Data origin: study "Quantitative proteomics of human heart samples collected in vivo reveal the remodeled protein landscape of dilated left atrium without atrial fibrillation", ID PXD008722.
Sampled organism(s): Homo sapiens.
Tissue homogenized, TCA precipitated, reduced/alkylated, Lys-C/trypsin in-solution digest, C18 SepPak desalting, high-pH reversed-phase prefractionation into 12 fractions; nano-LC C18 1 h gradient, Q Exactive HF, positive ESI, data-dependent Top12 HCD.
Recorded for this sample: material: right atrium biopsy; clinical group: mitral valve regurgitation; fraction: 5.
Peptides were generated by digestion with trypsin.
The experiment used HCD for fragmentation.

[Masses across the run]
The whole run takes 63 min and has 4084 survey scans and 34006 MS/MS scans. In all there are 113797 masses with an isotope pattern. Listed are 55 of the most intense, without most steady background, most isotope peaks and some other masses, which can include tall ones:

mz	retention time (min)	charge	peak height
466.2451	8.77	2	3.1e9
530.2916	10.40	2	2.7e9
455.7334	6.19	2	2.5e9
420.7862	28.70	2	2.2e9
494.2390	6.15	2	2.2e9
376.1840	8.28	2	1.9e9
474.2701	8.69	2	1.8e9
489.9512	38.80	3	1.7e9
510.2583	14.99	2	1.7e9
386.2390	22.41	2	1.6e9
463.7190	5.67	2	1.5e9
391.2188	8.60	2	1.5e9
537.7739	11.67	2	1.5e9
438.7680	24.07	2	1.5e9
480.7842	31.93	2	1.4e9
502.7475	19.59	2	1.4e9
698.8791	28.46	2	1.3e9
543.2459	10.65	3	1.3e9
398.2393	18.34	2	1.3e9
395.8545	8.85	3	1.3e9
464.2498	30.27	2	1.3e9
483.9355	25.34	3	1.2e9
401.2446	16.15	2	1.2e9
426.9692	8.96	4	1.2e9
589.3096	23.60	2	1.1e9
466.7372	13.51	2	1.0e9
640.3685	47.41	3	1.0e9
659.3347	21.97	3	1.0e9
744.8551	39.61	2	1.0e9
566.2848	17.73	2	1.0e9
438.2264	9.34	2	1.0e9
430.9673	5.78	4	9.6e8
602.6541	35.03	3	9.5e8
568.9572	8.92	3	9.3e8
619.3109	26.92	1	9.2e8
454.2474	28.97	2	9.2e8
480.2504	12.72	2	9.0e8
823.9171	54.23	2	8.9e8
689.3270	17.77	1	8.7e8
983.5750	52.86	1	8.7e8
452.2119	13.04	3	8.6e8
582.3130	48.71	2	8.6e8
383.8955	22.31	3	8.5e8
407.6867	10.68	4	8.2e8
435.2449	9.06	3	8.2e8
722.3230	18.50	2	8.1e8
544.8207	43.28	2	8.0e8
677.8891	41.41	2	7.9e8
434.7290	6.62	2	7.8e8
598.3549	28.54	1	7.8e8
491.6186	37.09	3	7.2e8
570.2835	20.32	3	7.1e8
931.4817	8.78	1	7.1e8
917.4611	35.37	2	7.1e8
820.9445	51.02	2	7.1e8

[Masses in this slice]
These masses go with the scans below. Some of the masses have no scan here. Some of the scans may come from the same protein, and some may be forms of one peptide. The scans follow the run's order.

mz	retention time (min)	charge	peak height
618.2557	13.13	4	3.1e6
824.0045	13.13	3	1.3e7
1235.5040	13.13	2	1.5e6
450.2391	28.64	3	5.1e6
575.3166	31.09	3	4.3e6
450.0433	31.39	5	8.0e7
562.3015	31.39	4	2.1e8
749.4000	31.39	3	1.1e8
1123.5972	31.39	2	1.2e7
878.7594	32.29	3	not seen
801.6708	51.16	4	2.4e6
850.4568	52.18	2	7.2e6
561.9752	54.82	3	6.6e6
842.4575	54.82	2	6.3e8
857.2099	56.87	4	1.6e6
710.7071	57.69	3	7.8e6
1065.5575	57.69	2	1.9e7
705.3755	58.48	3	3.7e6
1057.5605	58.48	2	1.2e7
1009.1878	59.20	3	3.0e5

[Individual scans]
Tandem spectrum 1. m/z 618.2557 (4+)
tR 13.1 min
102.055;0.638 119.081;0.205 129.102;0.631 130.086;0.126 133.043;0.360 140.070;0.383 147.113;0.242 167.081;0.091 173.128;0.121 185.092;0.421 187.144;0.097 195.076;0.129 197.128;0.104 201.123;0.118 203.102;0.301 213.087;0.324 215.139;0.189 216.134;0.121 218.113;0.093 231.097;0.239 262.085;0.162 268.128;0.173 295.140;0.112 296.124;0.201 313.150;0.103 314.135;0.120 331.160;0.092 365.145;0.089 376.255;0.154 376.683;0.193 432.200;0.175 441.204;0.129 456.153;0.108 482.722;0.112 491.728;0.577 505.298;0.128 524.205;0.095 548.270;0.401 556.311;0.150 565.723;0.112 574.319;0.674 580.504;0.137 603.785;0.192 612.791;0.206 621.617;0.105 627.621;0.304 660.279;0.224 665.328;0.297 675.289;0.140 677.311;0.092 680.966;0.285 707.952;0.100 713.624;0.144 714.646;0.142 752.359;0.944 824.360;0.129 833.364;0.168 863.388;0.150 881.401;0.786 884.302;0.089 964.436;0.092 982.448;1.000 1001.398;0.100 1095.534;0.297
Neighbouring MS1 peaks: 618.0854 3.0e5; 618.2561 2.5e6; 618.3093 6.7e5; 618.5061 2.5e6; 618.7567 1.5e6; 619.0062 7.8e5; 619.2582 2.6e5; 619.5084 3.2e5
Ion assignments: y1 (147.11), y3 (376.26), y4 (505.30), y5 (665.33), y6 (752.36), y6^2 (376.68), y7 (881.40), y7^2 (441.20), y8 (982.45), y8^2 (491.73), y9 (1095.53), y9^2 (548.27), y10^2 (612.79), y11^2 (677.31), y16^3 (660.28), y17^3 (713.62), b2 (231.10), y1-H2O (129.10), y1-NH3 (130.09), y7-H2O (863.39), y7-H2O^2 (432.20), y8-H2O (964.44), y8-H2O^2 (482.72), y10-H2O^2 (603.79), y14-H3PO4^2 (833.36), b2-H2O (213.09), b3-H2O (314.14), a1 (102.06), a2 (203.10), int(LT-CO) (187.14), int(LT-H2O) (197.13), int(LT) (215.14), int(SK) (216.13), int(TC(+57.02)) (262.09), imm C(cam) (133.04)
Proposed sequence: ETTC(+57.02)SKES(+79.97)NEELTESC(+57.02)ETKK
Probability: 90%
Next best: ETTC(+57.02)S(+79.97)KESNEELTESC(+57.02)ETKK, probability 5%
These differ only in where the modification sits.
From: Kininogen-1 (KNG1, P01042)

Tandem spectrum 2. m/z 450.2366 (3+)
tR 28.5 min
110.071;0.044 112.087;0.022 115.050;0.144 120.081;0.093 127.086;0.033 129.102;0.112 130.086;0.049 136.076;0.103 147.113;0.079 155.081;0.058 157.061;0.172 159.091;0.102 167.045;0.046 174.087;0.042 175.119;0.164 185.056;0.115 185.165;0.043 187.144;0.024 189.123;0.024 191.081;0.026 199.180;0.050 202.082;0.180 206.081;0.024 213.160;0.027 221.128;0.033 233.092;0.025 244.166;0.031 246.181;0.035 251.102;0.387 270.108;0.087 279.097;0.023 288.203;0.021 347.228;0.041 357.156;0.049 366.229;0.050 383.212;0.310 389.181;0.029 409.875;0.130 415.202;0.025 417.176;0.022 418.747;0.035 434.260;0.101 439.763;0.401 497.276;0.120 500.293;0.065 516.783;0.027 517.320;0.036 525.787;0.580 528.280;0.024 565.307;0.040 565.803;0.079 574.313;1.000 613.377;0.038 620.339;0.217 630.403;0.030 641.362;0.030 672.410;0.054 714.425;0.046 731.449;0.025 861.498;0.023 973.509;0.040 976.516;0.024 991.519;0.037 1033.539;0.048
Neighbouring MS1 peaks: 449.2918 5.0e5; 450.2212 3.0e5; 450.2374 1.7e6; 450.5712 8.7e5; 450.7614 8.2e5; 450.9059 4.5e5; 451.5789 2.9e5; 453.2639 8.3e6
Ion assignments: y1 (175.12), y4 (517.32), y5 (630.40), y6 (731.45), y6^2 (366.23), y7^2 (439.76), y8^2 (497.28), y9^2 (525.79), y10^2 (574.31), y10^3 (383.21), b2 (202.08), y4-NH3 (500.29), y5-NH3 (613.38), y6-NH3 (714.43), y7-NH3 (861.50), y8-NH3 (976.52), y9-NH3 (1033.54), y9-H2O^2 (516.78), y10-H2O^2 (565.31), y10-NH3^2 (565.80), b2-NH3 (185.06), a2 (174.09), int(PG-CO) (127.09), int(PG) (155.08), int(PGD) (270.11), int(PGDF) (417.18), imm R-NH3 (112.09), imm F (120.08)
Proposed sequence: SNPGDFTLSVRR
Probability: 99%
From: Tyrosine-protein phosphatase non-receptor type 11 (PTPN11, Q06124)

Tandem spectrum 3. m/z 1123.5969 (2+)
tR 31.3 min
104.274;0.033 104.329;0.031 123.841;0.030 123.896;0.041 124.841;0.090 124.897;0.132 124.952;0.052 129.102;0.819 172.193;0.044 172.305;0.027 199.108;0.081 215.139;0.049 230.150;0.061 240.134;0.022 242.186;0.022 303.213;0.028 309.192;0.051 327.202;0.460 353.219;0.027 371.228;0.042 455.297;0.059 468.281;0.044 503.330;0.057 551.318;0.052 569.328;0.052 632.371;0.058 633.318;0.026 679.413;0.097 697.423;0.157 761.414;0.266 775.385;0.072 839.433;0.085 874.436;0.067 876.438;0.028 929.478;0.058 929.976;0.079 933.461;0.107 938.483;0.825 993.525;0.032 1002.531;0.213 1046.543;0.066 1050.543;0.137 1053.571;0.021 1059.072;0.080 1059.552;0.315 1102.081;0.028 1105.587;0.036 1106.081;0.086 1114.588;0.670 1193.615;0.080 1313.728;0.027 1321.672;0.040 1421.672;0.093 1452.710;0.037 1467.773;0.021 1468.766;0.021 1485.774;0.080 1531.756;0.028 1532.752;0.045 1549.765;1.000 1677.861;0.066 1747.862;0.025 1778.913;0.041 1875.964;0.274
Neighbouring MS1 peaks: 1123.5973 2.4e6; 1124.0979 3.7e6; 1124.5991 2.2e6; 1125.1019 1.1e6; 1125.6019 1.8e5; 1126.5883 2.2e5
Ion assignments: y2 (303.21), y4 (503.33), y5 (632.37), y6 (761.41), y7 (876.44), y8 (933.46), y9 (1046.54), y10 (1193.62), y11 (1321.67), y12 (1452.71), y13 (1549.77), y13^2 (775.39), y14 (1677.86), y14^2 (839.43), y15 (1778.91), y16 (1875.96), y16^2 (938.48), y17^2 (1002.53), y18^2 (1059.07), b3 (371.23), b4 (468.28), b5 (569.33), b6 (697.42), b9 (1053.57), b11 (1313.73), b13 (1485.77), b18^2 (1050.54), y1-H2O (129.10), y13-H2O (1531.76), y16-H2O^2 (929.48), y16-NH3^2 (929.98), y17-H2O^2 (993.53), b3-H2O (353.22), b5-H2O (551.32), b6-H2O (679.41), b13-H2O (1467.77), a2 (215.14), precursor-H2O^2 (1114.59), int(PT) (199.11), int(TK) (230.15), int(LK) (242.19), int(KPT-H2O) (309.19), int(KPT) (327.20), int(KPTK) (455.30), b13-H2O M+1 (1468.77), y13-H2O M+1 (1532.75)
Proposed sequence: ELKPTKPMQFLGDEETVRK
Probability: 99%
From: Phosphoglycerate mutase 2 (PGAM2, P15259)

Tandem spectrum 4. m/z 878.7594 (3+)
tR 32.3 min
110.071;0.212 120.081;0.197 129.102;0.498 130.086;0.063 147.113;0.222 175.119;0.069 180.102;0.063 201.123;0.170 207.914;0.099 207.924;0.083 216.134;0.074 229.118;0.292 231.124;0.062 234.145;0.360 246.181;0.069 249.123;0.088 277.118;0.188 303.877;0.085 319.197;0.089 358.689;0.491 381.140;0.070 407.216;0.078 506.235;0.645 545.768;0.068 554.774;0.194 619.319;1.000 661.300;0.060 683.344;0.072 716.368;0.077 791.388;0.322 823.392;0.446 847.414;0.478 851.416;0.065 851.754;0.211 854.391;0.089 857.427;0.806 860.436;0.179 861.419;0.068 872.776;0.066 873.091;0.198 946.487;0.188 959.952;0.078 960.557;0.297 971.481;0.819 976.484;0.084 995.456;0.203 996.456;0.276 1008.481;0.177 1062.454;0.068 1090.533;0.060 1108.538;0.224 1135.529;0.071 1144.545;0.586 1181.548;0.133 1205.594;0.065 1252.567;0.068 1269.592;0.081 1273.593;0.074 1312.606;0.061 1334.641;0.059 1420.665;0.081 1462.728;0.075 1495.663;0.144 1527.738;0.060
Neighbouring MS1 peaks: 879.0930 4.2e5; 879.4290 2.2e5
Ion assignments: y1 (147.11), y2 (234.15), y8 (971.48), y9 (1108.54), y9^2 (554.77), y11^2 (683.34), y16^2 (959.95), y17^2 (1008.48), b4 (506.24), b5 (619.32), b6 (716.37), b6^2 (358.69), b7^2 (407.22), b11 (1269.59), y1-H2O (129.10), y1-NH3 (130.09), y2-H2O (216.13), y9-H2O (1090.53), y9-H2O^2 (545.77), y14-NH3^2 (854.39), y17-CH4SO^2 (976.48), b11-CH4SO (1205.59), b11-NH3 (1252.57), b12-CH4SO (1334.64), b13-CH4SO (1462.73), b14-H2O^2 (823.39), b19-H2O^2 (1135.53), precursor-CH4SO^3 (857.43), precursor-NH3^3 (873.09), int(SI) (201.12), int(DI) (229.12), imm H (110.07), imm F (120.08)
Proposed sequence: RSFDIPPPPM(+15.99)DEKHPYYNSISK
Probability: 90%
From: Phosphoglycerate mutase 2 (PGAM2, P15259)

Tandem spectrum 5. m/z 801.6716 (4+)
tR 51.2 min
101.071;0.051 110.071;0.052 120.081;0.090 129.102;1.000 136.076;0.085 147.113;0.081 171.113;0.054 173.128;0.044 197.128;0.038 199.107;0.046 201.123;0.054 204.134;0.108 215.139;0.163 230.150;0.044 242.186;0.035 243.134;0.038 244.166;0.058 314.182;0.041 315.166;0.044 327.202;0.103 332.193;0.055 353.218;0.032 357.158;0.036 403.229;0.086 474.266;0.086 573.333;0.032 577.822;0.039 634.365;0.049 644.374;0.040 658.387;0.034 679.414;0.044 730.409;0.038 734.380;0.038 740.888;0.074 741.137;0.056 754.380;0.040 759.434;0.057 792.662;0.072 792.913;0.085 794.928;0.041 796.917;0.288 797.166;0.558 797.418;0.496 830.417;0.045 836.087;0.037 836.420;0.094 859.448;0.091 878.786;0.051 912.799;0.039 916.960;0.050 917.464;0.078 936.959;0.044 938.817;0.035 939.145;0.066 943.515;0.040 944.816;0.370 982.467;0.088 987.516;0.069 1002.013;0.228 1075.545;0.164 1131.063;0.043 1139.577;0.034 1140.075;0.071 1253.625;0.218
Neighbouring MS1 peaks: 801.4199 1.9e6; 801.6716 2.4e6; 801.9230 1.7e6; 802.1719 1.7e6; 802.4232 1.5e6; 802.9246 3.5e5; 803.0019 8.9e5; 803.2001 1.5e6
Ion assignments: y1 (147.11), y2 (204.13), y3 (332.19), y4 (403.23), y5 (474.27), y6 (573.33), y7 (644.37), y14^2 (730.41), y15^2 (794.93), y16^2 (859.45), y17^2 (916.96), y19^2 (1002.01), y20^2 (1075.55), y21^2 (1139.58), y23^2 (1253.63), y23^3 (836.09), y24^3 (878.79), y26^3 (944.82), y27^3 (987.52), y27^4 (740.89), b2 (243.13), y1-H2O (129.10), y3-H2O (314.18), y3-NH3 (315.17), y18-NH3^2 (936.96), y21-NH3^2 (1131.06), b3-H2O (353.22), b6-H2O (679.41), b13-H2O^2 (734.38), a2 (215.14), precursor-H2O^4 (796.92), precursor-NH3^4 (797.17), int(LG) (171.11), int(TV-CO) (173.13), int(PT) (199.11), int(TV) (201.12), int(TK) (230.15), int(LK) (242.19), int(KPT) (327.20), int(PMQ) (357.16), imm Q (101.07), imm F (120.08), y27^4 M+1 (741.14), precursor-NH3^4 M+1 (797.42), y23^3 M+1 (836.42), y17^2 M+1 (917.46), y21^2 M+1 (1140.08)
Proposed sequence: ELKPTKPMQFLGDEETVRKAMEAVAAQGK selected as M+1
Probability: 99%
From: Phosphoglycerate mutase 2 (PGAM2, P15259)

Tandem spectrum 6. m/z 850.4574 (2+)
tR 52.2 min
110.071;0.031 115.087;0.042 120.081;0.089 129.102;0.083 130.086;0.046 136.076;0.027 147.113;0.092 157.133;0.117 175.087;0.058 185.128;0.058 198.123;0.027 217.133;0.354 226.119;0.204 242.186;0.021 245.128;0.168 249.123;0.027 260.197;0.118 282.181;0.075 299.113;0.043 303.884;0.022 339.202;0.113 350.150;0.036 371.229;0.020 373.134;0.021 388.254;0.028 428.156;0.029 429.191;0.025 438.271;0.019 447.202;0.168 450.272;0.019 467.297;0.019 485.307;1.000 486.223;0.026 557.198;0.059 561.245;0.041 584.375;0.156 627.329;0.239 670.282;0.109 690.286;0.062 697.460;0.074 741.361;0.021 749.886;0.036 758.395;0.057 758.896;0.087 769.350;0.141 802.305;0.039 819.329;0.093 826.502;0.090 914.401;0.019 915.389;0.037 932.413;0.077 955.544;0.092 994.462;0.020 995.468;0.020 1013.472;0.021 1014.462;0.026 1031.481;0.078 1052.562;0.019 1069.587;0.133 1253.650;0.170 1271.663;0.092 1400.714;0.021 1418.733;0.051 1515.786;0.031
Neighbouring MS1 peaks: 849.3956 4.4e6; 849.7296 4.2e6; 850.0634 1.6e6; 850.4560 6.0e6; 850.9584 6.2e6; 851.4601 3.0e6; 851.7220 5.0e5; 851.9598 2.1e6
Ion assignments: y1 (147.11), y2 (260.20), y3 (388.25), y4 (485.31), y5 (584.38), y6 (697.46), y7 (826.50), y8 (955.54), y9 (1069.59), y10 (1271.66), y11 (1418.73), y12 (1515.79), y12^2 (758.40), b2 (185.13), b3 (282.18), y1-H2O (129.10), y1-NH3 (130.09), y2-H2O (242.19), y3-NH3 (371.23), y4-H2O (467.30), y9-NH3 (1052.56), y10-H2O (1253.65), y10-H2O^2 (627.33), y11-H2O (1400.71), y12-NH3^2 (749.89), a2 (157.13), int(PQ-CO) (198.12), int(PF-CO) (217.13), int(PQ) (226.12), int(PF) (245.13), int(PQI) (339.20), int(FW(+15.99)) (350.15), int(NEE) (373.13), int(IVPQ) (438.27), int(PFW(+15.99)) (447.20), int(PFW(+15.99)N) (561.25), int(PFW(+15.99)NE) (690.29), int(PFW(+15.99)NEE) (819.33), imm F (120.08), y12^2 M+1 (758.90)
Proposed sequence: ALPFW(+15.99)NEEIVPQIK
Probability: 90%
From: Phosphoglycerate mutase 2 (PGAM2, P15259) (or a close relative)

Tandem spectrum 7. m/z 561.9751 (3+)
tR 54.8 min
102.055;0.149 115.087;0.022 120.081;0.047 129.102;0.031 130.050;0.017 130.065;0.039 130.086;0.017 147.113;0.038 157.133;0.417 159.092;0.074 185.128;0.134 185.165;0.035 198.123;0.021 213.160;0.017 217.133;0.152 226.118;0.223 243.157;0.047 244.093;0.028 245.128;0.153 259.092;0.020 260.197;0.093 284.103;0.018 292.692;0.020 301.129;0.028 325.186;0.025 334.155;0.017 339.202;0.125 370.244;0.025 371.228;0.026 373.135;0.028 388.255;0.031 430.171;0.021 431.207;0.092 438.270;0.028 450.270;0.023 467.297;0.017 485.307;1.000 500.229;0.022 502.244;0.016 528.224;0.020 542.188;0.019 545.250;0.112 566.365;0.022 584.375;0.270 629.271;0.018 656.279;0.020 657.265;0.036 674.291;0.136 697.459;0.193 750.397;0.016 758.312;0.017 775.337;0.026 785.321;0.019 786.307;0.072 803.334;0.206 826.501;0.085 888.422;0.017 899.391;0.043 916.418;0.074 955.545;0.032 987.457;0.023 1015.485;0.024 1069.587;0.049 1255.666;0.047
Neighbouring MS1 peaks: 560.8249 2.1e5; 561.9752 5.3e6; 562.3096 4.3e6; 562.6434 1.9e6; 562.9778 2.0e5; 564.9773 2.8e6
Against scan 6, this peptide measures about 16.00 Da lighter. The peaks in common include that scan's y2, y3, y4, y5, y6, y7, y8 and y9. Shifted by that mass, divided by the ion's charge: scan 6's y10 to 1255.67, y12^2 to 750.40.
Ion assignments: y1 (147.11), y2 (260.20), y3 (388.26), y4 (485.31), y4^2 (243.16), y5 (584.38), y5^2 (292.69), y6 (697.46), y7 (826.50), y8 (955.55), y9 (1069.59), y10 (1255.67), y12^2 (750.40), b2 (185.13), b8 (987.46), y1-H2O (129.10), y1-NH3 (130.09), y3-H2O (370.24), y3-NH3 (371.23), y4-H2O (467.30), a2 (157.13), int(IV-CO) (185.17), int(PQ-CO) (198.12), int(IV) (213.16), int(PF-CO) (217.13), int(PQ) (226.12), int(NE) (244.09), int(PF) (245.13), int(EE) (259.09), int(WN) (301.13), int(VPQ) (325.19), int(FW) (334.16), int(PQI) (339.20), int(NEE) (373.14), int(WNE) (430.17), int(PFW) (431.21), int(IVPQ) (438.27), int(PFWN) (545.25), int(PFWNE) (674.29), int(PFWNEE) (803.33), imm E (102.06), imm F (120.08), imm W (159.09)
Proposed sequence: ALPFWNEEIVPQIK
Probability: 99%
From: Phosphoglycerate mutase 2 (PGAM2, P15259) (or a close relative)

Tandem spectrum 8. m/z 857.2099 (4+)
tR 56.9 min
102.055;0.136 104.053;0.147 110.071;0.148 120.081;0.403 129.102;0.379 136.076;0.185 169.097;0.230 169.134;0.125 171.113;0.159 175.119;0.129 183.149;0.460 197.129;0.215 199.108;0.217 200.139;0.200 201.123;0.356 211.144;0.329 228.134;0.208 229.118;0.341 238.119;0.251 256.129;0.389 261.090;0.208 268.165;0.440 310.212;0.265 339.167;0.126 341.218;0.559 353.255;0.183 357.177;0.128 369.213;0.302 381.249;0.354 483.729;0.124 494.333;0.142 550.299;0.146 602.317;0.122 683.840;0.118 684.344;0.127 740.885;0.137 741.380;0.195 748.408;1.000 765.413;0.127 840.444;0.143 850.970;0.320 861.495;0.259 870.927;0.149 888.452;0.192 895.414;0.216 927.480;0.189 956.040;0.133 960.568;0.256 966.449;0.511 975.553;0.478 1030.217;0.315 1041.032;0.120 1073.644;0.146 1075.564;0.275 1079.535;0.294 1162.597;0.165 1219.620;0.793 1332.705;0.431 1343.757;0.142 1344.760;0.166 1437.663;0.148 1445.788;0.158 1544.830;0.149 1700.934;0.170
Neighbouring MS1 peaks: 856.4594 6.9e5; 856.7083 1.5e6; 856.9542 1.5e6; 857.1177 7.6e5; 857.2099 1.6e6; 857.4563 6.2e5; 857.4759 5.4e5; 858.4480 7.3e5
Ion assignments: y6 (765.41), y8 (975.55), y12 (1343.76), b2 (171.11), b13^2 (683.84), y1-H2O (129.10), b4-NH3 (381.25), imm E (102.06), imm M (104.05), imm H (110.07), imm Y (136.08), b13^2 M+1 (684.34), y12 M+1 (1344.76)
Proposed sequence: GIVKHLEGMSDQAIMELNLPTGIPIVYELNK selected as M+3
Probability: 50%
Next best: GIVKHLEGMSDQ(+0.98)AIMELNLPTGIPIVYELNK selected as M+2, probability 5%
Deamidation and a 13C precursor both add about 1 Da.
From: Phosphoglycerate mutase 2 (PGAM2, P15259), if the peptide is right

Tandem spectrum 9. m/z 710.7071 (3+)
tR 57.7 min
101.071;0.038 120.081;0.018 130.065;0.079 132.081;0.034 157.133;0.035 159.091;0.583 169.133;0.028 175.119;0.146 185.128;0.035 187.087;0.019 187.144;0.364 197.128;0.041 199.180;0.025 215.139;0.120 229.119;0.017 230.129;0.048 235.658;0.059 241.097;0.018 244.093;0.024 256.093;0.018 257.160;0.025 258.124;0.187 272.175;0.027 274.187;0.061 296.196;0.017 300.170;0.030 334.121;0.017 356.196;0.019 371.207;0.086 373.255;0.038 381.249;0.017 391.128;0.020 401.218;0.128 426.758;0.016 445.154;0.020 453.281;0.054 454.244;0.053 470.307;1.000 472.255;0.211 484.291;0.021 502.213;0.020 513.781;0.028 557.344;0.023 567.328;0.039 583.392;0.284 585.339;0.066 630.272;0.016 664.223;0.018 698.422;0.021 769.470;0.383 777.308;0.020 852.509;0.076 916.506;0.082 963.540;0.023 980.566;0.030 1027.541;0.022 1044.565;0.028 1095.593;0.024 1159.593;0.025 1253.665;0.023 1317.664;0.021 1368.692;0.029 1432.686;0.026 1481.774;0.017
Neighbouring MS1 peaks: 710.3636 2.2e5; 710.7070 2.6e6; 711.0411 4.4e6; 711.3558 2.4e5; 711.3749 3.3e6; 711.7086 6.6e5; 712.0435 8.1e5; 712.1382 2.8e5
Ion assignments: y1 (175.12), y2 (274.19), y3 (373.26), y4 (470.31), y4^2 (235.66), y5 (583.39), y6 (769.47), y7 (916.51), y8 (1044.57), y9 (1159.59), y11 (1317.66), y12 (1432.69), b2 (215.14), b3 (401.22), b4 (472.26), b5 (585.34), b6 (698.42), y2-NH3 (257.16), y4-NH3 (453.28), y7-CH4SO (852.51), y8-CH4SO (980.57), y8-NH3 (1027.54), y9-CH4SO (1095.59), y11-CH4SO (1253.67), y12-CH4SO (1368.69), y13-CH4SO (1481.77), b2-H2O (197.13), b4-H2O (454.24), b5-H2O (567.33), a2 (187.14), a5 (557.34), int(AI-CO) (157.13), int(AI) (185.13), int(LD) (229.12), int(WA-CO) (230.13), int(DQ) (244.09), int(WA) (258.12), int(LW-CO) (272.18), int(PVV) (296.20), int(LW) (300.17), int(M(+15.99)W) (334.12), int(LWA) (371.21), int(DQM(+15.99)) (391.13), int(LWAI) (484.29), imm Q (101.07), imm W (159.09)
Proposed sequence: TLWAILDGTDQM(+15.99)WLPVVR
Probability: 99%
From: Phosphoglycerate mutase 2 (PGAM2, P15259)

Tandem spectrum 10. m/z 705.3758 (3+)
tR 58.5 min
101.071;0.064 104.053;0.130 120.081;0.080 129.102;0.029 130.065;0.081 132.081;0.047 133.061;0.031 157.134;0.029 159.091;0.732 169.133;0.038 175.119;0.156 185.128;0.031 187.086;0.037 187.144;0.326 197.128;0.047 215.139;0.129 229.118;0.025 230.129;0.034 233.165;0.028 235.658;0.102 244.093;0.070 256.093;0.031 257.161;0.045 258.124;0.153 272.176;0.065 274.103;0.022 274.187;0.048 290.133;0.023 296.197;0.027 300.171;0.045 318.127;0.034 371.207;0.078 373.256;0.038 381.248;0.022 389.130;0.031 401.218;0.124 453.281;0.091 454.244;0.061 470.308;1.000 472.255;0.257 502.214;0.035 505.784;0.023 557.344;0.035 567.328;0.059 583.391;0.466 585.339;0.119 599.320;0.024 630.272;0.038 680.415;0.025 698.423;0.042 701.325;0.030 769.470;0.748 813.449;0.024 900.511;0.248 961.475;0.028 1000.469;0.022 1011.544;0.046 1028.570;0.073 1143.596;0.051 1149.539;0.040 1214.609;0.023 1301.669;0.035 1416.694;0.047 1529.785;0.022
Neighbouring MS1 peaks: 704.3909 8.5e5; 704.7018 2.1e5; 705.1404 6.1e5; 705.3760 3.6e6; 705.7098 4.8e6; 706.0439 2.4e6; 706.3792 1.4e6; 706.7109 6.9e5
Compared with scan 9, this peptide measures about 15.99 Da lighter. Shared peaks include scan 9's b6, y1, y2, y3, y4, y4^2, y5 and y6. Moved by the same mass: scan 9's y7 to 900.51, y8 to 1028.57, y9 to 1143.60, y11 to 1301.67, y12 to 1416.69.
Ion assignments: y1 (175.12), y2 (274.19), y3 (373.26), y4 (470.31), y4^2 (235.66), y5 (583.39), y6 (769.47), y7 (900.51), y8 (1028.57), y9 (1143.60), y11 (1301.67), y12 (1416.69), y13 (1529.79), b2 (215.14), b3 (401.22), b4 (472.26), b5 (585.34), b6 (698.42), b7 (813.45), b11 (1214.61), y2-NH3 (257.16), y4-NH3 (453.28), y8-NH3 (1011.54), b2-H2O (197.13), b4-H2O (454.24), b5-H2O (567.33), b6-H2O (680.42), a2 (187.14), a5 (557.34), int(AI-CO) (157.13), int(AI) (185.13), int(LD) (229.12), int(WA-CO) (230.13), int(DQ) (244.09), int(DGT-H2O) (256.09), int(WA) (258.12), int(LW-CO) (272.18), int(DGT) (274.10), int(MW-CO) (290.13), int(PVV) (296.20), int(LW) (300.17), int(MW) (318.13), int(LWA) (371.21), int(DGTD) (389.13), imm Q (101.07), imm M (104.05), imm W (159.09)
Proposed sequence: TLWAILDGTDQMWLPVVR
Probability: 99%
From: Phosphoglycerate mutase 2 (PGAM2, P15259)

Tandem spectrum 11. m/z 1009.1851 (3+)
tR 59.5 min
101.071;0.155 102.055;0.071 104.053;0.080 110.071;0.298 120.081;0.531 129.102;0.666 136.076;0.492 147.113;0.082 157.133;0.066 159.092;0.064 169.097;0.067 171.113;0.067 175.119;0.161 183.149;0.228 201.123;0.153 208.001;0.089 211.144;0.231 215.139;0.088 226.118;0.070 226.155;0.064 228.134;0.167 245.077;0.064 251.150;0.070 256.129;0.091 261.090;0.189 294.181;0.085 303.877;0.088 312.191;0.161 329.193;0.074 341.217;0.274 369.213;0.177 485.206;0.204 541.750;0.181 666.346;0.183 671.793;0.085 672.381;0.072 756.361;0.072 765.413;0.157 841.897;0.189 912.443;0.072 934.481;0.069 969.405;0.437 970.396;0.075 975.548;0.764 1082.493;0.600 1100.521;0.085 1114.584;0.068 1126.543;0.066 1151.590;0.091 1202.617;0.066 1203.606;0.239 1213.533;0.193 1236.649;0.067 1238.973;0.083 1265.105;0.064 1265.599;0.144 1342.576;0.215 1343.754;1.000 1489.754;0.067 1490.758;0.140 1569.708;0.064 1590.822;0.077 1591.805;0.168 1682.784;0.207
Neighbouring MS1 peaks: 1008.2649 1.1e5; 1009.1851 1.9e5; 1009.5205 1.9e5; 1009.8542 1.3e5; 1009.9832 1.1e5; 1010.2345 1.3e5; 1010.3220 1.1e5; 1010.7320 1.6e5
Ion assignments: y1 (147.11), y5 (666.35), y6 (765.41), y8 (975.55), y12 (1343.75), y12^2 (672.38), b2 (251.15), b9 (969.41), b9^2 (485.21), b10 (1082.49), b10^2 (541.75), b11 (1213.53), b12 (1342.58), b12^2 (671.79), b14 (1569.71), b15 (1682.78), b15^2 (841.90), y1-H2O (129.10), int(GI) (171.11), int(LP-CO) (183.15), int(LP) (211.14), int(LN) (228.13), int(PTG) (256.13), int(ME) (261.09), int(LPT-H2O) (294.18), int(LPT) (312.19), int(LNL) (341.22), int(LPTG) (369.21), imm Q (101.07), imm E (102.06), imm M (104.05), imm H (110.07), imm Y (136.08)
Proposed sequence: HLEGMSDQAIMELNLPTGIPIVYELNK
Probability: 90%
From: Phosphoglycerate mutase 2 (PGAM2, P15259)

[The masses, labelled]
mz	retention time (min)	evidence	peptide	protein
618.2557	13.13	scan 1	ETTC(+57.02)SKES(+79.97)NEELTESC(+57.02)ETKK (site uncertain)	KNG1
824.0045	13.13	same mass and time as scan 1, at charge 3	ETTC(+57.02)SKES(+79.97)NEELTESC(+57.02)ETKK (site uncertain)	KNG1
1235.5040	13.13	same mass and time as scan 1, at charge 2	ETTC(+57.02)SKES(+79.97)NEELTESC(+57.02)ETKK (site uncertain)	KNG1
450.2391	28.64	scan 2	SNPGDFTLSVRR	PTPN11
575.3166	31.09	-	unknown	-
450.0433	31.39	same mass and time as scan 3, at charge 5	ELKPTKPMQFLGDEETVRK	PGAM2
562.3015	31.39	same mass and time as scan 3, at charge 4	ELKPTKPMQFLGDEETVRK	PGAM2
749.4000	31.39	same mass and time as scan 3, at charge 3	ELKPTKPMQFLGDEETVRK	PGAM2
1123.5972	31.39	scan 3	ELKPTKPMQFLGDEETVRK	PGAM2
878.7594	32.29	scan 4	RSFDIPPPPM(+15.99)DEKHPYYNSISK	PGAM2
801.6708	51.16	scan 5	ELKPTKPMQFLGDEETVRKAMEAVAAQGK selected as M+1	PGAM2
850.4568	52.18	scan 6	ALPFW(+15.99)NEEIVPQIK	PGAM2 (or a close relative)
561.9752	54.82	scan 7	ALPFWNEEIVPQIK	PGAM2 (or a close relative)
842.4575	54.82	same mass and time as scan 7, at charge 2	ALPFWNEEIVPQIK	PGAM2 (or a close relative)
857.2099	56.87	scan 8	GIVKHLEGMSDQAIMELNLPTGIPIVYELNK selected as M+3 (uncertain)	PGAM2, if the peptide is right
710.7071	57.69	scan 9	TLWAILDGTDQM(+15.99)WLPVVR	PGAM2
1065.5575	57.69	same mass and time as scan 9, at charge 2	TLWAILDGTDQM(+15.99)WLPVVR	PGAM2
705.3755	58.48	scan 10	TLWAILDGTDQMWLPVVR	PGAM2
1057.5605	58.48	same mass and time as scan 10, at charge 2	TLWAILDGTDQMWLPVVR	PGAM2
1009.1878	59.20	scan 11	HLEGMSDQAIMELNLPTGIPIVYELNK	PGAM2

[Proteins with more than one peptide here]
- Scans 3, 4, 5, 6, 7, 9, 10 and 11: 6 peptides of Phosphoglycerate mutase 2 (PGAM2, P15259). These scans cover residues 66-83, 117-138, 163-176 and 196-251 of its 253 residues. 1 of the peptides could also come from a close relative. Scan 8 may belong here too.